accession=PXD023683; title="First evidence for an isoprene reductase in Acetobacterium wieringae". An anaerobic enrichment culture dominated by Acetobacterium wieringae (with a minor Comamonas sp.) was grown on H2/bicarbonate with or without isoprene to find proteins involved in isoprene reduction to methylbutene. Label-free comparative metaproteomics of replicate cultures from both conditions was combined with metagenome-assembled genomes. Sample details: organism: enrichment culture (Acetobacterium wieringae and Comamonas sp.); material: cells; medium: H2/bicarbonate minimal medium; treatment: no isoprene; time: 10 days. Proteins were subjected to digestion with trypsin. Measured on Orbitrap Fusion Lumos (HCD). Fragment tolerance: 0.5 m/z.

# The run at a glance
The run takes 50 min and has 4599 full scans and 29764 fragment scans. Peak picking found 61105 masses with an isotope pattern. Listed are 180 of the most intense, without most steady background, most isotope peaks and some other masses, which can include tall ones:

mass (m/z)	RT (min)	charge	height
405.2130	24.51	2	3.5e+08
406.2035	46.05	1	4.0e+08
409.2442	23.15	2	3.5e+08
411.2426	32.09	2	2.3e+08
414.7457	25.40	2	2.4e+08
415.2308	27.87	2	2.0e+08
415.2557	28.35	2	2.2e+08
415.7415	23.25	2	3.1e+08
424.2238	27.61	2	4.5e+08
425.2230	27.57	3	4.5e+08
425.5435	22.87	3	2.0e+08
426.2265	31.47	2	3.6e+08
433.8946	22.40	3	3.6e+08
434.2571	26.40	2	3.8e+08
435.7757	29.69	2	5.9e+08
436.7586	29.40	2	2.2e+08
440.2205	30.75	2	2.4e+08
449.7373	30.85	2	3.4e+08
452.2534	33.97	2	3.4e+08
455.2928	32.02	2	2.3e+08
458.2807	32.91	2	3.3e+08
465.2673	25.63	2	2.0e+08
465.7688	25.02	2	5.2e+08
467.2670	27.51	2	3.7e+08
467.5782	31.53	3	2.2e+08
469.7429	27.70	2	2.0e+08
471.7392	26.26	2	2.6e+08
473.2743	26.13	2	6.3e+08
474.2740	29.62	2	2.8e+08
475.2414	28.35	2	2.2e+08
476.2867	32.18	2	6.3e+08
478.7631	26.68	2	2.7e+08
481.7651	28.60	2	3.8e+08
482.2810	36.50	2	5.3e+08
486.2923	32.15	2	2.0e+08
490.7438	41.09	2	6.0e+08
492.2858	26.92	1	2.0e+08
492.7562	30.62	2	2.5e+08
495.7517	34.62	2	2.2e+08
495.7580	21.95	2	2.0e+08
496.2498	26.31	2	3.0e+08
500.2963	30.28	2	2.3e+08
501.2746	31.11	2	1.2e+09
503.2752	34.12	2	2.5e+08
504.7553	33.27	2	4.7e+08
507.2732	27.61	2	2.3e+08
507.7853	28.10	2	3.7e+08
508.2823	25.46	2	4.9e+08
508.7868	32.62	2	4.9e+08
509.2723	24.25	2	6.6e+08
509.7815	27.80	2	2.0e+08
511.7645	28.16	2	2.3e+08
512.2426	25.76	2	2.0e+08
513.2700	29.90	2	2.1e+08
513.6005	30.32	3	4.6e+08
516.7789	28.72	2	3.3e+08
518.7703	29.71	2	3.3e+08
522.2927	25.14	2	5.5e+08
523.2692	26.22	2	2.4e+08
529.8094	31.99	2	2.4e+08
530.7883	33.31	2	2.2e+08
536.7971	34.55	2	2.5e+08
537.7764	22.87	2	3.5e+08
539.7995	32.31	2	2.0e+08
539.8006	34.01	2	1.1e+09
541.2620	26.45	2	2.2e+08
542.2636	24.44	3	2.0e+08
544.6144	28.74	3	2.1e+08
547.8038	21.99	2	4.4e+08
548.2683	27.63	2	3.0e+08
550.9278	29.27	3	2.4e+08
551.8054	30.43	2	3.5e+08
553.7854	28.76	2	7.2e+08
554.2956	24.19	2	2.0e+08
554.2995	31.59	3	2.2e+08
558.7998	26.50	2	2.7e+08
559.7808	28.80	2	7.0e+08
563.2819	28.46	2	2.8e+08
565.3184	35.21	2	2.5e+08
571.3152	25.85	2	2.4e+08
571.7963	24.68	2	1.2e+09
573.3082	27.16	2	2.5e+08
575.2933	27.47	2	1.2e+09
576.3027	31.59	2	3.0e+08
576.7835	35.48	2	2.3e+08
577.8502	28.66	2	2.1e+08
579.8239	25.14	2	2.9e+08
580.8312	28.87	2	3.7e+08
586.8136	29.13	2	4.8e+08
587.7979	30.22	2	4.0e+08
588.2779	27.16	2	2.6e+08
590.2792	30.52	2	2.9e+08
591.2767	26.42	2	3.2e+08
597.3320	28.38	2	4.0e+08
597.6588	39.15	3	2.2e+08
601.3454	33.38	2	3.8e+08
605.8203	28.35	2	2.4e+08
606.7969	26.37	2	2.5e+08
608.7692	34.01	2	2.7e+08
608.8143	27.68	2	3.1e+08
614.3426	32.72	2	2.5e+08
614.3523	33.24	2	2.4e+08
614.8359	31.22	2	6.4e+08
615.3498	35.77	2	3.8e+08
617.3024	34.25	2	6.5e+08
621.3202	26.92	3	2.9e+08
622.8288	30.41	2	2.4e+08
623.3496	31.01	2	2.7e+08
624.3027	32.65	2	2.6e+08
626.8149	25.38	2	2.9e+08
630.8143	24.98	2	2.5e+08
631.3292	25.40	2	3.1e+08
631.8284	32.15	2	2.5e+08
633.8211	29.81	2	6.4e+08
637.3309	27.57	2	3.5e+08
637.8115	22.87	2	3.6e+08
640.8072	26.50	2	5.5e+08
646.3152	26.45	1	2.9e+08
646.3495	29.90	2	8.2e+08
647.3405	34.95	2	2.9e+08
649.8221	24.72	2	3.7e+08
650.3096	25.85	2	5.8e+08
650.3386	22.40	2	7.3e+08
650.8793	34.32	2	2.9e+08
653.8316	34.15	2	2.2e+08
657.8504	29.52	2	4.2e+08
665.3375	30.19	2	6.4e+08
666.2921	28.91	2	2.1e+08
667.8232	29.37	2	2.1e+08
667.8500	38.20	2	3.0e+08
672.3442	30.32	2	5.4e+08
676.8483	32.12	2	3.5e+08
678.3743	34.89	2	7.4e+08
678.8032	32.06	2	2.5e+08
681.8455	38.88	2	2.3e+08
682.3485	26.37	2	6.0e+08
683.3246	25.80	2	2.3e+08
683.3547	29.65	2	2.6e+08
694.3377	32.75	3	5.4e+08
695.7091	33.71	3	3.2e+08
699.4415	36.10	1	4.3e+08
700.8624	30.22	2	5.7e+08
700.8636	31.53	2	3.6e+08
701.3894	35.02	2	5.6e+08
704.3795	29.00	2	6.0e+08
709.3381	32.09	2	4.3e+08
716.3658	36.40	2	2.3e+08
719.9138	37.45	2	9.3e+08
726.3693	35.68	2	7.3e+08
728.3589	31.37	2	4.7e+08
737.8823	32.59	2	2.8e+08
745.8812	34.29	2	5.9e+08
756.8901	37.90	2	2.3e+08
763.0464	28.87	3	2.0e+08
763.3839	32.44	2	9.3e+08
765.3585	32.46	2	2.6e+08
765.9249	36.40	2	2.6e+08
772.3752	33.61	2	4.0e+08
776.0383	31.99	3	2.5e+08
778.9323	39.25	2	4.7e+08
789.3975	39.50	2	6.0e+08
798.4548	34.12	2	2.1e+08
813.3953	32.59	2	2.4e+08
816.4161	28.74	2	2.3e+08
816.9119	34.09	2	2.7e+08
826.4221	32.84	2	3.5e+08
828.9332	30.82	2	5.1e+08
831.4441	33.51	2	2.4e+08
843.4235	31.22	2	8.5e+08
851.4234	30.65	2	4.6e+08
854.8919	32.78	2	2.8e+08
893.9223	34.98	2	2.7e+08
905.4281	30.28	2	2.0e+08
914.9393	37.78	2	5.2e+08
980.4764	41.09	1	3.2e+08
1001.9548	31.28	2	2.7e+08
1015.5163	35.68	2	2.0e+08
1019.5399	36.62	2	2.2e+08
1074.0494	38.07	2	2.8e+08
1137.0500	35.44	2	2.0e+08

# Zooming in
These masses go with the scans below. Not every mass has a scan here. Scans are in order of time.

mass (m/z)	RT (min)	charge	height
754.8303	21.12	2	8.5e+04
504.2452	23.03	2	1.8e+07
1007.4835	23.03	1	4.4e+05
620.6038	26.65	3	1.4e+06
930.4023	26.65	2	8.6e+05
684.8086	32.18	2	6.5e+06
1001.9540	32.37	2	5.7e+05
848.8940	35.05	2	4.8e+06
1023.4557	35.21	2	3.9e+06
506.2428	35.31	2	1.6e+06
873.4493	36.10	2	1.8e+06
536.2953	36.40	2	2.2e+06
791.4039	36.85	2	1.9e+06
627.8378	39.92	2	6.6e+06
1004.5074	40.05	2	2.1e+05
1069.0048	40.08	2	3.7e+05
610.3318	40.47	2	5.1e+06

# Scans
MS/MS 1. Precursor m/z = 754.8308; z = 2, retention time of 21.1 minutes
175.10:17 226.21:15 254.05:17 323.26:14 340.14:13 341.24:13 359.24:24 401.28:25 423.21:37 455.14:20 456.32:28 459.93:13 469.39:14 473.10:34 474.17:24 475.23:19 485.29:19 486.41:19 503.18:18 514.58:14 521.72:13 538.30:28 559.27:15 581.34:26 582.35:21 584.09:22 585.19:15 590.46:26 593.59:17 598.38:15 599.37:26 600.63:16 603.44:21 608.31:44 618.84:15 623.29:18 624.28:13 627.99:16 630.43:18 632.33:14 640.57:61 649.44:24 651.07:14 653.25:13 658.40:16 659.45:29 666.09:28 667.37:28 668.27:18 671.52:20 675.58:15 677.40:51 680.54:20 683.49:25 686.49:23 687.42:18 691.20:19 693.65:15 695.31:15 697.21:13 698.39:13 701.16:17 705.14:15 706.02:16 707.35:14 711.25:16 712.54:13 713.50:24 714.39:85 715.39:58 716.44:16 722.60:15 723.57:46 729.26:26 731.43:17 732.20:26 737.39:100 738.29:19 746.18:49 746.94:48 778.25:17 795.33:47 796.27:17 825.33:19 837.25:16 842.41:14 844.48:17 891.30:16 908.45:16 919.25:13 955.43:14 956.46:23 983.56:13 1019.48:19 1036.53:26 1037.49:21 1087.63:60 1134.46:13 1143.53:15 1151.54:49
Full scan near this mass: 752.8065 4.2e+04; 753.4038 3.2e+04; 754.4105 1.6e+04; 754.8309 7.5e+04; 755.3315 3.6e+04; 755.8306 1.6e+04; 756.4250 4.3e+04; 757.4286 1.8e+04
Peaks accounted for: 423.21 = y3 +M(+15.99)EK; 538.30 = y4 +D; 667.37 = y5 +E; 795.33 = y6 +Q; 908.45 = y7 +I; 1036.53 = y8 +Q; 1151.54 = y9 +D; 640.57 = y10²⁺ +K; 473.10 = b4; 714.39 = b6 +QI; 842.41 = b7 +Q; 1019.48 = y8-NH3; 1134.46 = y9-NH3; 340.14 = b3-H2O; 456.32 = b4-NH3; 746.18 = precursor-H2O²⁺; 796.27 = y6 13C; 1037.49 = y8 13C
Possible identities:
1. NDKDQIQEDM(+15.99)EK (confidence 99%)

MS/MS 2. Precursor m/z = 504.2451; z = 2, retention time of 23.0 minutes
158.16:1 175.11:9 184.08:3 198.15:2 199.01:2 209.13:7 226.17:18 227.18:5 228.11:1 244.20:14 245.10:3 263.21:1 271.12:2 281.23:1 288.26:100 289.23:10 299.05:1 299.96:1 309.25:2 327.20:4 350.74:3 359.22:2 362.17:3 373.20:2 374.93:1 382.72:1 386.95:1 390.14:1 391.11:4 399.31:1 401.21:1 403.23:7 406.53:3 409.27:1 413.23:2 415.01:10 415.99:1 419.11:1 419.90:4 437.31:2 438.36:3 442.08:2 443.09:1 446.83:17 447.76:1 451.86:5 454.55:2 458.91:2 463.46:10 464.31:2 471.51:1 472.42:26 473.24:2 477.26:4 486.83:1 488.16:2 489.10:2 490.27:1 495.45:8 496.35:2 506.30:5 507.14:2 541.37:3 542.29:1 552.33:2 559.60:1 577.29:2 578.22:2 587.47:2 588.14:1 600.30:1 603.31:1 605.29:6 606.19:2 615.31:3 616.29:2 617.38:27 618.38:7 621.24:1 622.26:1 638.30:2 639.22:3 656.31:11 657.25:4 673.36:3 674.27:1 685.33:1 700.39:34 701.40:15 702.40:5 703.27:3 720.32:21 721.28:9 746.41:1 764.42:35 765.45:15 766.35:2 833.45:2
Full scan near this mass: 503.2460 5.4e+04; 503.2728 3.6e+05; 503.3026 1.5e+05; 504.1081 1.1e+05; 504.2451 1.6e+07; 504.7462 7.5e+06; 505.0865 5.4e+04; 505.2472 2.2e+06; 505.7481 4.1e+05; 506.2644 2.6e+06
Peaks accounted for: 175.11 = y1 +R; 288.26 = y2 +I; 403.23 = y3 +D; 617.38 = y5 +DV; 309.25 = y5²⁺; 764.42 = y6 +M(+15.99); 446.83 = y7²⁺ +K; 244.20 = b2 +DK; 391.11 = b3 +M(+15.99); 506.30 = b4 +D; 605.29 = b5 +V; 720.32 = b6 +D; 226.17 = b2-H2O; 577.29 = a5; 507.14 = b4 13C; 606.19 = b5 13C; 618.38 = y5 13C; 721.28 = b6 13C; 765.45 = y6 13C
Possible identities:
1. DKM(+15.99)DVDIR (confidence 99%)

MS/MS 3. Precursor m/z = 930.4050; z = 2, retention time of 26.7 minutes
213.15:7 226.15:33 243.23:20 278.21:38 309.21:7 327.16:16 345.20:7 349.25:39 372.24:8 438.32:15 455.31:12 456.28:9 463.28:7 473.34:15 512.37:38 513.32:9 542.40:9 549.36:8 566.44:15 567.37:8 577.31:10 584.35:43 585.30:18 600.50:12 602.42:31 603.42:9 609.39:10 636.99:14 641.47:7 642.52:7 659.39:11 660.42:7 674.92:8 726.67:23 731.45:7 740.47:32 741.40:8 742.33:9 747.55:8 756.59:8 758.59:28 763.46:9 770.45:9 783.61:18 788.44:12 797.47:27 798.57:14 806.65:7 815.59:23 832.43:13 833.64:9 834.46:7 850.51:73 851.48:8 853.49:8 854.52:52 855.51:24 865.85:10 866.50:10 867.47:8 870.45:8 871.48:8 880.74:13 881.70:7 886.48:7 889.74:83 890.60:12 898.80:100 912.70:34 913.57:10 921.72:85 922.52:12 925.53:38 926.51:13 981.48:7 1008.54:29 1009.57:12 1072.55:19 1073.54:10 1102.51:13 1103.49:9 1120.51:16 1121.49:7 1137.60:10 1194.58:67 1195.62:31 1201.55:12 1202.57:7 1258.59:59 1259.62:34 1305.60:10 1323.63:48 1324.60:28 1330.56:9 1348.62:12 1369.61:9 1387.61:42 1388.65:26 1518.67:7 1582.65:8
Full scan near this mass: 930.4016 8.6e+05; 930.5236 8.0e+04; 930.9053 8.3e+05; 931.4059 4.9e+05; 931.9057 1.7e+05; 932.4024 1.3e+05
Peaks accounted for: 278.21 = y2 +MK; 349.25 = y3 +A; 512.37 = y4 +Y; 740.47 = y6 +PM; 797.47 = y7 +G; 854.52 = y8 +G; 925.53 = y9 +A; 463.28 = y9²⁺; 1072.55 = y10 +M(+15.99); 1201.55 = y11 +E; 1258.59 = y12 +G; 1387.61 = y13 +E; 758.59 = y14²⁺ +K; 815.59 = y15²⁺ +N; 345.20 = b3 +ETN; 473.34 = b4 +K; 602.42 = b5 +E; 659.39 = b6 +G; 788.44 = b7 +E; 1120.51 = b11; 609.39 = b12²⁺ +P; 1348.62 = b13 +M; 674.92 = b13²⁺; 756.59 = b14²⁺ +Y; 1582.65 = b15 +A; 1369.61 = y13-H2O; 806.65 = y15-H2O²⁺; 213.15 = b2-H2O; 327.16 = b3-H2O; 455.31 = b4-H2O; 584.35 = b5-H2O; 641.47 = b6-H2O; 770.45 = b7-H2O; 1102.51 = b11-H2O; 1330.56 = b13-H2O; 921.72 = precursor-H2O²⁺; 513.32 = y4 13C; 603.42 = b5 13C; 741.40 = y6 13C; 798.57 = y7 13C; 855.51 = y8 13C; 926.51 = y9 13C; 1073.54 = y10 13C; 1121.49 = b11 13C; 1202.57 = y11 13C; 1259.62 = y12 13C; 1388.65 = y13 13C
Possible identities:
1. ETNKEGEM(+15.99)AGGPMYAMK (confidence 99%)

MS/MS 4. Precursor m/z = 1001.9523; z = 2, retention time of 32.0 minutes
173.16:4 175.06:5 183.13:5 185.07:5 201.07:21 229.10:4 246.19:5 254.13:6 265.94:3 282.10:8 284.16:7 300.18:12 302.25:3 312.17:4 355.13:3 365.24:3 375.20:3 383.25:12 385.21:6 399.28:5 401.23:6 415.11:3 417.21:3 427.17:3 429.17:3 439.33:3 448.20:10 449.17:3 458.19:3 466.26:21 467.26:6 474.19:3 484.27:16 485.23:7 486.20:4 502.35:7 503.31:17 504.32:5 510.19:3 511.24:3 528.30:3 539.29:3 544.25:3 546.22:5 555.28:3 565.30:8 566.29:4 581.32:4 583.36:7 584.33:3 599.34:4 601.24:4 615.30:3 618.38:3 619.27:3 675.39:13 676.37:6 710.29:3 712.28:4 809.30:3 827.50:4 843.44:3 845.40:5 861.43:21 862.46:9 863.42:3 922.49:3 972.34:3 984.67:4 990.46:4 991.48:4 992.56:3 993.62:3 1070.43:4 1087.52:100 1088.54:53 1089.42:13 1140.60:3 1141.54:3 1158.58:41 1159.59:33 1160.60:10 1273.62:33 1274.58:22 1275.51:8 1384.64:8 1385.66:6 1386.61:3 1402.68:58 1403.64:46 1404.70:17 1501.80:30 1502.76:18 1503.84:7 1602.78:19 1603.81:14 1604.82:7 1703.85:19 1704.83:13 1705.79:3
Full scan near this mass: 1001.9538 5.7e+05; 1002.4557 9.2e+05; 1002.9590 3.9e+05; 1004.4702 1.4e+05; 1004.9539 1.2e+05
Peaks accounted for: 175.06 = y1 +R; 246.19 = y2 +A; 375.20 = y3 +E; 503.31 = y4 +Q; 618.38 = y5 +D; 675.39 = y6 +G; 861.43 = y7 +W; 990.46 = y8 +E; 1087.52 = y9 +P; 1158.58 = y10 +A; 1273.62 = y11 +D; 1402.68 = y12 +E; 1501.80 = y13 +V; 1602.78 = y14 +T; 1703.85 = y15 +T; 201.07 = b2 +EA; 300.18 = b3 +V; 401.23 = b4 +T; 502.35 = b5 +T; 845.40 = b8 +VED; 229.10 = y2-NH3; 1070.43 = y9-NH3; 1140.60 = y10-H2O; 1384.64 = y12-H2O; 183.13 = b2-H2O; 383.25 = b4-H2O; 484.27 = b5-H2O; 583.36 = b6-H2O; 827.50 = b8-H2O; 173.16 = a2; 504.32 = y4 13C; 676.37 = y6 13C; 862.46 = y7 13C; 1088.54 = y9 13C; 1159.59 = y10 13C; 1274.58 = y11 13C; 1403.64 = y12 13C; 1502.76 = y13 13C; 1603.81 = y14 13C; 1704.83 = y15 13C
Possible identities:
1. EAVTTVEDAPEWGDQEAR (confidence 99%)

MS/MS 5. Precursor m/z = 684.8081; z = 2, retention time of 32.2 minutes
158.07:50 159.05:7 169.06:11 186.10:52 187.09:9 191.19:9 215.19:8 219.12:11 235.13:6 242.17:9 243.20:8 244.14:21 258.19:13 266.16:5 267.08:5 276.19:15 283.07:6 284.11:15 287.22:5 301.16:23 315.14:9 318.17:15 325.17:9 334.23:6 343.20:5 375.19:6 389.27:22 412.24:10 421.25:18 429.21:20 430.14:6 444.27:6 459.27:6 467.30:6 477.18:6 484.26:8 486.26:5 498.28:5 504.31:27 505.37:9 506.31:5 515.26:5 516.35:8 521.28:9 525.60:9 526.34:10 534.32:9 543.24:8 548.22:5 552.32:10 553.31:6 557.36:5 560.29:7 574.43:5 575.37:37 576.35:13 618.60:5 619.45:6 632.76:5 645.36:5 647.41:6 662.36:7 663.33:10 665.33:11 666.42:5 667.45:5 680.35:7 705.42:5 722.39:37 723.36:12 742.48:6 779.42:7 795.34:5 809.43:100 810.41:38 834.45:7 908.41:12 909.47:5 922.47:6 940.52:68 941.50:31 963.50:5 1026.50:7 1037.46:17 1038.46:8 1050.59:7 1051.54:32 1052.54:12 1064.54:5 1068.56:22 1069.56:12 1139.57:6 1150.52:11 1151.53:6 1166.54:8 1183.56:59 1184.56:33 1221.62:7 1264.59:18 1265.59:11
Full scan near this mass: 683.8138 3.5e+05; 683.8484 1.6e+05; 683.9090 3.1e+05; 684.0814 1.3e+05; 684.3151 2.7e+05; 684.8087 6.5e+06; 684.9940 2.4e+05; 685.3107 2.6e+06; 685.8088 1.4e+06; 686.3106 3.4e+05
Peaks accounted for: 276.19 = y2 +EK; 389.27 = y3 +I; 504.31 = y4 +D; 575.37 = y5 +A; 722.39 = y6 +F; 809.43 = y7 +S; 940.52 = y8 +M; 1068.56 = y9 +Q; 1183.56 = y10 +D; 186.10 = b2 +NA; 301.16 = b3 +D; 429.21 = b4 +Q; 560.29 = b5 +M; 647.41 = b6 +S; 258.19 = y2-H2O; 486.26 = y4-H2O; 557.36 = y5-H2O; 705.42 = y6-NH3; 922.47 = y8-H2O; 1050.59 = y9-H2O; 1051.54 = y9-NH3; 1166.54 = y10-NH3; 169.06 = b2-NH3; 283.07 = b3-H2O; 284.11 = b3-NH3; 412.24 = b4-NH3; 543.24 = b5-NH3; 158.07 = a2; 430.14 = b4 13C; 505.37 = y4 13C; 576.35 = y5 13C; 723.36 = y6 13C; 810.41 = y7 13C; 941.50 = y8 13C; 1052.54 = y9-NH3 13C; 1069.56 = y9 13C; 1184.56 = y10 13C
Possible identities:
1. NADQMSFADIEK (confidence 99%)

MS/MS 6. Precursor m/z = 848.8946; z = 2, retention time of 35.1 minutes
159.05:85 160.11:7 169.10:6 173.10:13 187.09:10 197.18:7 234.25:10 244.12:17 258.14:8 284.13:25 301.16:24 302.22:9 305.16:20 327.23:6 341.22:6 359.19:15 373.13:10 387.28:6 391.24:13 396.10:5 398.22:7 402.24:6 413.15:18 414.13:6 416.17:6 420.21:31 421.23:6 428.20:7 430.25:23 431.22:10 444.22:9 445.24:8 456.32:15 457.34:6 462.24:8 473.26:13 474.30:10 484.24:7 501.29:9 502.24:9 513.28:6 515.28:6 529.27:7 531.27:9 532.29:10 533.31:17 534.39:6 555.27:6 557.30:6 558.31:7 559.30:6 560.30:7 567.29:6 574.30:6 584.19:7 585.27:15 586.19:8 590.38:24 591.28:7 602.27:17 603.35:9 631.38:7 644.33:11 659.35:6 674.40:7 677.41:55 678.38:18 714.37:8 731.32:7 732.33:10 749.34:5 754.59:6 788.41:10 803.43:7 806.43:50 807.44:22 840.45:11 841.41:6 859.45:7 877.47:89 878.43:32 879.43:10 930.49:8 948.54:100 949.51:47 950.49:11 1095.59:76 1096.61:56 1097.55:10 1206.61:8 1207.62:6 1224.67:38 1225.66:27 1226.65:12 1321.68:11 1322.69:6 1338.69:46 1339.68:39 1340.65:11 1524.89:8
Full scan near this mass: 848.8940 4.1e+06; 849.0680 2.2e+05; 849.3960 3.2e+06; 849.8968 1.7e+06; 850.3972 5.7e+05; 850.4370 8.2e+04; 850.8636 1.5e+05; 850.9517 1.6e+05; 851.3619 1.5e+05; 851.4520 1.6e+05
Peaks accounted for: 234.25 = y2 +SK; 305.16 = y3 +A; 420.21 = y4 +D; 533.31 = y5 +L; 590.38 = y6 +G; 677.41 = y7 +S; 806.43 = y8 +E; 877.47 = y9 +A; 948.54 = y10 +A; 1095.59 = y11 +F; 1224.67 = y12 +E; 1338.69 = y13 +N; 173.10 = b2 +TA; 359.19 = b3 +W; 473.26 = b4 +N; 602.27 = b5 +E; 749.34 = b6 +F; 402.24 = y4-H2O; 515.28 = y5-H2O; 659.35 = y7-H2O; 788.41 = y8-H2O; 859.45 = y9-H2O; 430.25 = y9-H2O²⁺; 930.49 = y10-H2O; 1206.61 = y12-H2O; 1321.68 = y13-NH3; 341.22 = b3-H2O; 456.32 = b4-NH3; 584.19 = b5-H2O; 585.27 = b5-NH3; 731.32 = b6-H2O; 732.33 = b6-NH3; 803.43 = b7-NH3; 574.30 = a5; 159.05 = imm(W); 421.23 = y4 13C; 457.34 = b4-NH3 13C; 534.39 = y5 13C; 591.28 = y6 13C; 603.35 = b5 13C; 678.38 = y7 13C; 807.44 = y8 13C; 878.43 = y9 13C; 949.51 = y10 13C; 1096.61 = y11 13C; 1225.66 = y12 13C; 1322.69 = y13-NH3 13C; 1339.68 = y13 13C
Possible identities:
1. TAWNEFAAESGLDASK (confidence 99%)

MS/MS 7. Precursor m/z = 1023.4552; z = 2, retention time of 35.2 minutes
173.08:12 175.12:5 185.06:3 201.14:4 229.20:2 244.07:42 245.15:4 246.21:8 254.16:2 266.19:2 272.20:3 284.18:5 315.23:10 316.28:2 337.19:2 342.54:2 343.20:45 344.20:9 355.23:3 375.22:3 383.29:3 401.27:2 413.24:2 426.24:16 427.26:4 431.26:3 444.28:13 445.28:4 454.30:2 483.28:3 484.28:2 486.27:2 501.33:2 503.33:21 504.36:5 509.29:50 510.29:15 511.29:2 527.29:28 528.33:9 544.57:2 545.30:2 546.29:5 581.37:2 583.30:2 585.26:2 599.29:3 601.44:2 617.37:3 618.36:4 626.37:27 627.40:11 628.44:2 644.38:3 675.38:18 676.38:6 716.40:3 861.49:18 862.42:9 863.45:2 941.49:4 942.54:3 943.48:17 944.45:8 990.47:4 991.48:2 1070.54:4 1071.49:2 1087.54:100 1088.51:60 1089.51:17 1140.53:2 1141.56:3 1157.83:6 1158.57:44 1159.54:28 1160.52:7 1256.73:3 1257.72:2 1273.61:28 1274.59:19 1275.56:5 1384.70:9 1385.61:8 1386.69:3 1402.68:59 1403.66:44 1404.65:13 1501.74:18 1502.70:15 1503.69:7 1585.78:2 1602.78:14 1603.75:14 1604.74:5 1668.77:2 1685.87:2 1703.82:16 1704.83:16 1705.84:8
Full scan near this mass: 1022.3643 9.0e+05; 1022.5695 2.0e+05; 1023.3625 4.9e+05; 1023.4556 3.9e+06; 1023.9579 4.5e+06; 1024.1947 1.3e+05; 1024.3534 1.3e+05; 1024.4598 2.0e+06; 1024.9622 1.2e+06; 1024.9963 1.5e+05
Compared with scan 4, this peptide measures about 43.01 Da heavier. The peaks in common include that scan's y8, y9, y10, y11, y12, y13, y14 and y15. Moved by the same mass: scan 4's b2 to 244.07, b3 to 343.20, b4 to 444.28, b5 to 545.30.
Peaks accounted for: 175.12 = y1 +R; 246.21 = y2 +A; 375.22 = y3 +E; 503.33 = y4 +Q; 618.36 = y5 +D; 675.38 = y6 +G; 861.49 = y7 +W; 990.47 = y8 +E; 1087.54 = y9 +P; 1158.57 = y10 +A; 1273.61 = y11 +D; 1402.68 = y12 +E; 1501.74 = y13 +V; 1602.78 = y14 +T; 1703.82 = y15 +T; 173.08 = b1 +(+43.01)-E; 244.07 = b2 +A; 343.20 = b3 +V; 444.28 = b4 +T; 545.30 = b5 +T; 644.38 = b6 +V; 229.20 = y2-NH3; 486.27 = y4-NH3; 1070.54 = y9-NH3; 1140.53 = y10-H2O; 1141.56 = y10-NH3; 1384.70 = y12-H2O; 1585.78 = y14-NH3; 1685.87 = y15-H2O; 426.24 = b4-H2O; 527.29 = b5-H2O; 626.37 = b6-H2O; 941.49 = b9-H2O; 315.23 = a3; 445.28 = b4 13C; 504.36 = y4 13C; 528.33 = b5-H2O 13C; 627.40 = b6-H2O 13C; 676.38 = y6 13C; 862.42 = y7 13C; 942.54 = b9-H2O 13C; 991.48 = y8 13C; 1071.49 = y9-NH3 13C; 1088.51 = y9 13C; 1159.54 = y10 13C; 1274.59 = y11 13C; 1403.66 = y12 13C; 1502.70 = y13 13C; 1603.75 = y14 13C; 1704.83 = y15 13C
Possible identities:
1. (+43.01)-EAVTTVEDAPEWGDQEAR (confidence 90%)

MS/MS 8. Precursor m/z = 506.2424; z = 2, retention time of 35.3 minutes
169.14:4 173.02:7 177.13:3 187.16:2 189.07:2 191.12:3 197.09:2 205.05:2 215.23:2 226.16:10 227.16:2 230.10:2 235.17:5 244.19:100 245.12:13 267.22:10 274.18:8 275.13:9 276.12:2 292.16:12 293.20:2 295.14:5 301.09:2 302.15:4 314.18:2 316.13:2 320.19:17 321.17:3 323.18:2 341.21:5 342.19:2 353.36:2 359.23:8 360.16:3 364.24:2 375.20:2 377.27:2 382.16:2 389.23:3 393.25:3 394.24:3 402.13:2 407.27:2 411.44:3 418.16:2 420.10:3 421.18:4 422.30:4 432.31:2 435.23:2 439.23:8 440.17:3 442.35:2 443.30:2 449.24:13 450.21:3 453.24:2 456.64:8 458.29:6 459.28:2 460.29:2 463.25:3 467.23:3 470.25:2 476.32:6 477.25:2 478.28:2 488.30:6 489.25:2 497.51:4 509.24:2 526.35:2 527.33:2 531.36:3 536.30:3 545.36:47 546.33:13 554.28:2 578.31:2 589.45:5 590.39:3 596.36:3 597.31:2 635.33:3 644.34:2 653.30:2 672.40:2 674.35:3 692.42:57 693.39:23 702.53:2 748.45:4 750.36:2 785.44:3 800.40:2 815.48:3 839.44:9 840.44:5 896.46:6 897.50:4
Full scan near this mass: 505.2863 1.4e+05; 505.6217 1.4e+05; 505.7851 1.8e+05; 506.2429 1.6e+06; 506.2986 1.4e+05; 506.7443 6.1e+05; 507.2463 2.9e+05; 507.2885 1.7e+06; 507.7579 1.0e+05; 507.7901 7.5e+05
Peaks accounted for: 244.19 = y2 +PK; 359.23 = y3 +D; 458.29 = y4 +V; 545.36 = y5 +S; 692.42 = y6 +F; 839.44 = y7 +F; 896.46 = y8 +G; 173.02 = b2 +N(+0.98)G; 320.19 = b3 +F; 467.23 = b4 +F; 554.28 = b5 +S; 226.16 = y2-H2O; 341.21 = y3-H2O; 674.35 = y6-H2O; 302.15 = b3-H2O; 449.24 = b4-H2O; 536.30 = b5-H2O; 635.33 = b6-H2O; 292.16 = a3; 439.23 = a4; 360.16 = y3 13C; 459.28 = y4 13C; 546.33 = y5 13C; 693.39 = y6 13C; 840.44 = y7 13C; 897.50 = y8 13C
Possible identities:
1. N(+0.98)GFFSVDPK (confidence 99%)

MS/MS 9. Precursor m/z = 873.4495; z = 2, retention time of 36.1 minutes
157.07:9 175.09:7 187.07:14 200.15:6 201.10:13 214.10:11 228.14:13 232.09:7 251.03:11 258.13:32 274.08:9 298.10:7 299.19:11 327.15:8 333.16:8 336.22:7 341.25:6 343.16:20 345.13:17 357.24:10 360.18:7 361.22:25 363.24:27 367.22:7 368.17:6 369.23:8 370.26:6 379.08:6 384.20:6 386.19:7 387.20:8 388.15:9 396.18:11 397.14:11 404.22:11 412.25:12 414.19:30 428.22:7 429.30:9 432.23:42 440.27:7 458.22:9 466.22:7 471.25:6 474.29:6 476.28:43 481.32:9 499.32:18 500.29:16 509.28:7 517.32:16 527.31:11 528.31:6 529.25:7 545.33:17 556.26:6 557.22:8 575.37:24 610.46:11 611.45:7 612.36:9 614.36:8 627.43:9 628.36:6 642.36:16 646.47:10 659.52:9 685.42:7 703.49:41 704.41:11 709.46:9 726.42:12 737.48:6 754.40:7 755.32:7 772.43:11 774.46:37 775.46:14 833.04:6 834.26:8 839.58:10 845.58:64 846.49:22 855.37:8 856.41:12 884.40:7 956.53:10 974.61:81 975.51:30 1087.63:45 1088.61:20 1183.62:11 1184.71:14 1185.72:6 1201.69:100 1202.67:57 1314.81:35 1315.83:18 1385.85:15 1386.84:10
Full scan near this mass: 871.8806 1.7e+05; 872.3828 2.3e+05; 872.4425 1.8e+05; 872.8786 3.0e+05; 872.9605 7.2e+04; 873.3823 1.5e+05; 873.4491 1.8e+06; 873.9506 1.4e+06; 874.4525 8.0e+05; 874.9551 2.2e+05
Peaks accounted for: 363.24 = y3 +SEK; 476.28 = y4 +L; 575.37 = y5 +V; 646.47 = y6 +A; 703.49 = y7 +G; 774.46 = y8 +A; 845.58 = y9 +A; 974.61 = y10 +E; 1087.63 = y11 +L; 1201.69 = y12 +N; 1314.81 = y13 +I; 1385.85 = y14 +A; 175.09 = b2 +SS; 232.09 = b3 +G; 361.22 = b4 +E; 432.23 = b5 +A; 545.33 = b6 +I; 772.43 = b8 +NL; 685.42 = y7-H2O; 956.53 = y10-H2O; 1184.71 = y12-NH3; 157.07 = b2-H2O; 214.10 = b3-H2O; 343.16 = b4-H2O; 414.19 = b5-H2O; 527.31 = b6-H2O; 642.36 = b7-NH3; 754.40 = b8-H2O; 884.40 = b9-NH3; 333.16 = a4; 404.22 = a5; 517.32 = a6; 704.41 = y7 13C; 775.46 = y8 13C; 846.49 = y9 13C; 975.51 = y10 13C; 1088.61 = y11 13C; 1185.72 = y12-NH3 13C; 1202.67 = y12 13C; 1315.83 = y13 13C; 1386.84 = y14 13C
Possible identities:
1. SSGEAINLEAAGAVLSEK (confidence 99%)

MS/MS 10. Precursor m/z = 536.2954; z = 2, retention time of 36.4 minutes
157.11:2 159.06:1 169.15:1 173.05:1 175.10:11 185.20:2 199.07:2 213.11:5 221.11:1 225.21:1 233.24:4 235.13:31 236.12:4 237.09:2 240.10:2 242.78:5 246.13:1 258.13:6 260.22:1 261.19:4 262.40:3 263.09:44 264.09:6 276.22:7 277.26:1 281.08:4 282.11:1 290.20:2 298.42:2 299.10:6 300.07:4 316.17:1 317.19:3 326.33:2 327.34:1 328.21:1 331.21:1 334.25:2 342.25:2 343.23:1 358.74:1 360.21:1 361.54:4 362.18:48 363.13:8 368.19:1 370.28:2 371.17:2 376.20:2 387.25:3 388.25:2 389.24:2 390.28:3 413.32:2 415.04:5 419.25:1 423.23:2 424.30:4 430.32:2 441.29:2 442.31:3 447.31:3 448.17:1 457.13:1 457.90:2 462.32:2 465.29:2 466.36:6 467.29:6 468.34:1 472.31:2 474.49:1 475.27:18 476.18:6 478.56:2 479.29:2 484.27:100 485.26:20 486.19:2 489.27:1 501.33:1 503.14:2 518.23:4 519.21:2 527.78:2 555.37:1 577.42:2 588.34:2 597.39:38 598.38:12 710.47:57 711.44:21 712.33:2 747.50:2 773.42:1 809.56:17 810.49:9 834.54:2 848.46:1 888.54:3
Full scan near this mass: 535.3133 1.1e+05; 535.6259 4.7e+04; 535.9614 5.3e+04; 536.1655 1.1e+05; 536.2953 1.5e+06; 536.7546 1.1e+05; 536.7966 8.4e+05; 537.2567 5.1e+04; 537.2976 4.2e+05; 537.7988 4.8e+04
Peaks accounted for: 175.10 = y1 +R; 387.25 = y3 +PD; 484.27 = y4 +P; 242.78 = y4²⁺; 597.39 = y5 +I; 710.47 = y6 +L; 809.56 = y7 +V; 263.09 = b2 +DF; 362.18 = b3 +V; 475.27 = b4 +L; 157.11 = y1-H2O; 466.36 = y4-H2O; 235.13 = a2; 447.31 = a4; 363.13 = b3 13C; 476.18 = b4 13C; 485.26 = y4 13C; 598.38 = y5 13C; 711.44 = y6 13C; 810.49 = y7 13C
Possible identities:
1. DFVLIPPDR (confidence 99%)

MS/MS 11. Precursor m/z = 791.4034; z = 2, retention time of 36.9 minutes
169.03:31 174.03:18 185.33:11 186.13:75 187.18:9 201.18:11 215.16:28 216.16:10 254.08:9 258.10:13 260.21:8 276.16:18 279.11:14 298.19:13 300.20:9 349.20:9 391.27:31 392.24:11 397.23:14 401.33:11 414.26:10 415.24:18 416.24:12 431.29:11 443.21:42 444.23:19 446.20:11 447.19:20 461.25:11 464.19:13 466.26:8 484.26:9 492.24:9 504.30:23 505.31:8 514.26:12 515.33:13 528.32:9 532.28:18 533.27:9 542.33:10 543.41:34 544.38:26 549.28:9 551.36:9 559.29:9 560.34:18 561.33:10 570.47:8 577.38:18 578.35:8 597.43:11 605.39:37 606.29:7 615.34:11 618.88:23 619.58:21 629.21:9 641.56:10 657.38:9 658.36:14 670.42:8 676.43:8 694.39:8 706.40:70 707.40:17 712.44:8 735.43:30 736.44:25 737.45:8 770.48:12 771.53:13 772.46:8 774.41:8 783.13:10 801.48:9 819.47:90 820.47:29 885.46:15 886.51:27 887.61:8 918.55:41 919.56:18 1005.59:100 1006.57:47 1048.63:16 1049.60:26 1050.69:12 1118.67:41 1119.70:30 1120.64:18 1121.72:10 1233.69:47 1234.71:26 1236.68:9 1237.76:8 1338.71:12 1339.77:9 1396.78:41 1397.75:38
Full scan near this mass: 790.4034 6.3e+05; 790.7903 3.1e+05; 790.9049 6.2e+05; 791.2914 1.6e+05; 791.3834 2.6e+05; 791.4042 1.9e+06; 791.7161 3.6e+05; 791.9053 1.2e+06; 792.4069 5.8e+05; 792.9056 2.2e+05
Peaks accounted for: 276.16 = y2 +EK; 391.27 = y3 +D; 504.30 = y4 +L; 605.39 = y5 +T; 706.40 = y6 +T; 819.47 = y7 +I; 918.55 = y8 +V; 1005.59 = y9 +S; 1118.67 = y10 +L; 1233.69 = y11 +D; 1396.78 = y12 +Y; 186.13 = b2 +GQ; 349.20 = b3 +Y; 464.19 = b4 +D; 577.38 = b5 +L; 801.48 = y7-H2O; 169.03 = b2-NH3; 446.20 = b4-H2O; 447.19 = b4-NH3; 559.29 = b5-H2O; 549.28 = a5; 392.24 = y3 13C; 505.31 = y4 13C; 578.35 = b5 13C; 606.29 = y5 13C; 707.40 = y6 13C; 820.47 = y7 13C; 919.56 = y8 13C; 1006.57 = y9 13C; 1119.70 = y10 13C; 1234.71 = y11 13C; 1397.75 = y12 13C
Possible identities:
1. GQYDLSVITTLDEK (confidence 99%)

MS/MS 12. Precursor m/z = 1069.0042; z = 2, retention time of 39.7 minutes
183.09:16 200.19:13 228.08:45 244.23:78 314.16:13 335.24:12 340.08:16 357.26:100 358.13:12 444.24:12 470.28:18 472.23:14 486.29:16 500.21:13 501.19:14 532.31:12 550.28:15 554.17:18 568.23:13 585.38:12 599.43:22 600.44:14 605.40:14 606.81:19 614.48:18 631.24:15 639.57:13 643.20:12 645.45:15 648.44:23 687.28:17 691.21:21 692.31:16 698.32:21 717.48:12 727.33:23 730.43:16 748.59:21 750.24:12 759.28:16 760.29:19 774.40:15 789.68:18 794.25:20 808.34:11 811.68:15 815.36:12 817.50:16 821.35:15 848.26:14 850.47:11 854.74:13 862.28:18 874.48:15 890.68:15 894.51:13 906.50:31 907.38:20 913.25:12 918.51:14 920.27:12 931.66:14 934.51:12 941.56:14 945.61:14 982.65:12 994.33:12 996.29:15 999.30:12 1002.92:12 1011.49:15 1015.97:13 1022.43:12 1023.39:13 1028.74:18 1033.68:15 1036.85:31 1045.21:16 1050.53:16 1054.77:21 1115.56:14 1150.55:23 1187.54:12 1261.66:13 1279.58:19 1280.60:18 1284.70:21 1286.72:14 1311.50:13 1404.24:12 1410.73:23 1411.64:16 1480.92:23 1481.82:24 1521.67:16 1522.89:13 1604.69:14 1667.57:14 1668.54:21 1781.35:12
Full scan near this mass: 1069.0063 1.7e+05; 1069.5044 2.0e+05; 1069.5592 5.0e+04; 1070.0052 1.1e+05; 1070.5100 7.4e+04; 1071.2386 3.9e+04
Peaks accounted for: 244.23 = y2 +PK; 585.38 = y5 +DLL; 890.68 = y8 +GTF; 1410.73 = y12; 228.08 = b2 +LN; 470.28 = b4 +EL; 599.43 = b5 +E; 727.33 = b6 +Q; 874.48 = b7 +M(+15.99); 1115.56 = b9-NH3; 200.19 = a2; 357.26 = y3 or b3; 1411.64 = y12 13C
Possible identities:
1. LNELEQM(+15.99)EEDGTFDLLPK (confidence 90%)
2. LNELEQMEEDGTFDLLP(+15.99)K (confidence 5%)
Too few site-determining ions to place the modification firmly.

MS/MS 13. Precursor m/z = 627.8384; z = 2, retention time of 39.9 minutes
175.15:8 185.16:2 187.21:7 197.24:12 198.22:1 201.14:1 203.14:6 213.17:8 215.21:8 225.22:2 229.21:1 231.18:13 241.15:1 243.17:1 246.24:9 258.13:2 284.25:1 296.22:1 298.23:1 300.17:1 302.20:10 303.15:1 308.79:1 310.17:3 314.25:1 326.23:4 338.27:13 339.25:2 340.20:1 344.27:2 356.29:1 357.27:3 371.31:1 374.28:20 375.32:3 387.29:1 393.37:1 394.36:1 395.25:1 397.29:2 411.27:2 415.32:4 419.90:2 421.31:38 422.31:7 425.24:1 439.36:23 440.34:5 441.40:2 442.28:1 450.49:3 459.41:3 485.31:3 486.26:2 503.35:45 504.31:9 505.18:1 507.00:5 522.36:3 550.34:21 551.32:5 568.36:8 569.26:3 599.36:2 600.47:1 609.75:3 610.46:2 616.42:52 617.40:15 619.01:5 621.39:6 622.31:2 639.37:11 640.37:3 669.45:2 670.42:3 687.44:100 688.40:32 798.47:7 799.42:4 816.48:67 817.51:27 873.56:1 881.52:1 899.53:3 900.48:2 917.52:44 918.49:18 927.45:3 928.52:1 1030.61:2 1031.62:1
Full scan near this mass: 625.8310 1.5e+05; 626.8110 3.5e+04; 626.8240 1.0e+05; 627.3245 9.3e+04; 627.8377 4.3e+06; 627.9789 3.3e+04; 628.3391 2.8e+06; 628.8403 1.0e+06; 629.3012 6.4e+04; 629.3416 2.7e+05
Peaks accounted for: 175.15 = y1 +R; 246.24 = y2 +A; 374.28 = y3 +Q; 503.35 = y4 +E; 616.42 = y5 +L; 687.44 = y6 +A; 344.27 = y6²⁺; 816.48 = y7 +E; 917.52 = y8 +T; 459.41 = y8²⁺; 1030.61 = y9 +L; 338.27 = b3 +(-17.03)-QIL; 439.36 = b4 +T; 568.36 = b5 +E; 639.37 = b6 +A; 357.27 = y3-NH3; 485.31 = y4-H2O; 599.36 = y5-NH3; 669.45 = y6-H2O; 670.42 = y6-NH3; 798.47 = y7-H2O; 899.53 = y8-H2O; 421.31 = b4-H2O; 550.34 = b5-H2O; 621.39 = b6-H2O; 197.24 = a2; 411.27 = a4; 619.01 = precursor-H2O²⁺; 375.32 = y3 13C; 440.34 = b4 13C; 504.31 = y4 13C; 569.26 = b5 13C; 617.40 = y5 13C; 640.37 = b6 13C; 688.40 = y6 13C; 817.51 = y7 13C; 918.49 = y8 13C; 1031.62 = y9 13C
Possible identities:
1. (-17.03)-QILTEALEQAR (confidence 99%)

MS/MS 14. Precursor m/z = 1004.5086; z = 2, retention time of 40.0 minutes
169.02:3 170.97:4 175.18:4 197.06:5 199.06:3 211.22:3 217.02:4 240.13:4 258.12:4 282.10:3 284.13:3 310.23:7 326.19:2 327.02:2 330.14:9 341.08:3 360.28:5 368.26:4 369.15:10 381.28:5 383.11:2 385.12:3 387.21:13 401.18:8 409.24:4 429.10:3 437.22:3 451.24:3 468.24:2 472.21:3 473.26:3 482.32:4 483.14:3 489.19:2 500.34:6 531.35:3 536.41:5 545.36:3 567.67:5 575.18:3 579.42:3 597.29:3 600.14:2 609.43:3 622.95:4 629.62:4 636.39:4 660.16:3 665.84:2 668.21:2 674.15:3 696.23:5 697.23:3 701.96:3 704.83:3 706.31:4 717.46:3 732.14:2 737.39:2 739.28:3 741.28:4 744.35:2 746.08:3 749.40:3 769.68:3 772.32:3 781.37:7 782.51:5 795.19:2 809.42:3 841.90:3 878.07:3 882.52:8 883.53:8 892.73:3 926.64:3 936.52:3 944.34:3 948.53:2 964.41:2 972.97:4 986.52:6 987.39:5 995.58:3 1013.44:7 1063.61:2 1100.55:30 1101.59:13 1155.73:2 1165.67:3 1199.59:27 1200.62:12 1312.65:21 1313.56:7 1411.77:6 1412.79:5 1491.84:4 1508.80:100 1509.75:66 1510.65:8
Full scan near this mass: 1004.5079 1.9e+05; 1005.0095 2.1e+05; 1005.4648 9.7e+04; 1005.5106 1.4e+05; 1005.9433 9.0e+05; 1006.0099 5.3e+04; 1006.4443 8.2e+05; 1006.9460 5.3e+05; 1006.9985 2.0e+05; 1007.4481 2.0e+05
Peaks accounted for: 175.18 = y1 +R; 360.28 = y3 +NA; 781.37 = y6 +YEE; 882.52 = y7 +T; 1013.44 = y8 +M; 1100.55 = y9 +S; 1199.59 = y10 +V; 1312.65 = y11 +I; 1411.77 = y12 +V; 1508.80 = y13 +P; 258.12 = b3 +AVS; 387.21 = b4 +E; 500.34 = b5 +L; 597.29 = b6 +P; 240.13 = b3-H2O; 369.15 = b4-H2O; 482.32 = b5-H2O; 579.42 = b6-H2O; 1101.59 = y9 13C; 1200.62 = y10 13C; 1313.56 = y11 13C; 1412.79 = y12 13C; 1509.75 = y13 13C
Possible identities:
1. AVSELPVIVSMTYEENAR (confidence 99%)

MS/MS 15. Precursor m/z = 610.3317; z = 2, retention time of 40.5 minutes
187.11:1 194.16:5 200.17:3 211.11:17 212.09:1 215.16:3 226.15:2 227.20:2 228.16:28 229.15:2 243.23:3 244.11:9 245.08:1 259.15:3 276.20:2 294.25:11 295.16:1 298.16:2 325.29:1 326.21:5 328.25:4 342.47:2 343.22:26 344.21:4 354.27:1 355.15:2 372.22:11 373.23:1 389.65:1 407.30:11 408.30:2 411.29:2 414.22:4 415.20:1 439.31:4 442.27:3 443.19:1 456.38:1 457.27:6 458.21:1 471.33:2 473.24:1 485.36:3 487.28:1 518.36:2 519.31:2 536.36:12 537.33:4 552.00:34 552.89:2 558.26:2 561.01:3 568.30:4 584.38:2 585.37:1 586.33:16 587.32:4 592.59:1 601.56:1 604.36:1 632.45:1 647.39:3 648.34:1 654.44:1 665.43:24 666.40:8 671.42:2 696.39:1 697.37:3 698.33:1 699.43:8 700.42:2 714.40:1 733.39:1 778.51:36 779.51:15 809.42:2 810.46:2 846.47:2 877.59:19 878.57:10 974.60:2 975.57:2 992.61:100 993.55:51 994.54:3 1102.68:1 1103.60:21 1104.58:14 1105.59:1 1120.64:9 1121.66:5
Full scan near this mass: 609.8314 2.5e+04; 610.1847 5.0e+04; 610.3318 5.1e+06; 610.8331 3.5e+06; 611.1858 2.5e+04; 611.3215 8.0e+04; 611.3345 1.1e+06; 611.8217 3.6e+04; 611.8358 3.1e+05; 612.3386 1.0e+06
Peaks accounted for: 294.25 = y2 +FK; 407.30 = y3 +L; 536.36 = y4 +E; 665.43 = y5 +E; 778.51 = y6 +I; 877.59 = y7 +V; 439.31 = y7²⁺; 992.61 = y8 +D; 1120.64 = y9 +Q; 561.01 = y9²⁺; 228.16 = b2 +VQ; 343.22 = b3 +D; 442.27 = b4 +V; 518.36 = y4-H2O; 647.39 = y5-H2O; 1103.60 = y9-NH3; 552.00 = y9-H2O²⁺; 211.11 = b2-NH3; 326.21 = b3-NH3; 200.17 = a2; 414.22 = a4; 408.30 = y3 13C; 443.19 = b4 13C; 779.51 = y6 13C; 878.57 = y7 13C; 993.55 = y8 13C; 1104.58 = y9-NH3 13C; 1121.66 = y9 13C
Possible identities:
1. VQDVIEELFK (confidence 99%)

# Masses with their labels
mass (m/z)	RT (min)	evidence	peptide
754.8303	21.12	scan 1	NDKDQIQEDM(+15.99)EK
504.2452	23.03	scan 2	DKM(+15.99)DVDIR
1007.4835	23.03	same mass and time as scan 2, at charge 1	DKM(+15.99)DVDIR
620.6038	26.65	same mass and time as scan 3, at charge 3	ETNKEGEM(+15.99)AGGPMYAMK
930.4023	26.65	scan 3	ETNKEGEM(+15.99)AGGPMYAMK
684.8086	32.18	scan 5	NADQMSFADIEK
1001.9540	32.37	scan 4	EAVTTVEDAPEWGDQEAR
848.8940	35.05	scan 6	TAWNEFAAESGLDASK
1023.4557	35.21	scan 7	(+43.01)-EAVTTVEDAPEWGDQEAR
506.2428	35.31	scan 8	N(+0.98)GFFSVDPK
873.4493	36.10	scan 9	SSGEAINLEAAGAVLSEK
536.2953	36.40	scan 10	DFVLIPPDR
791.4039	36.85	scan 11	GQYDLSVITTLDEK
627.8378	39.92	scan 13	(-17.03)-QILTEALEQAR
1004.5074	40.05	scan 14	AVSELPVIVSMTYEENAR
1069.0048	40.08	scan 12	LNELEQM(+15.99)EEDGTFDLLPK (site uncertain)
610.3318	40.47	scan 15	VQDVIEELFK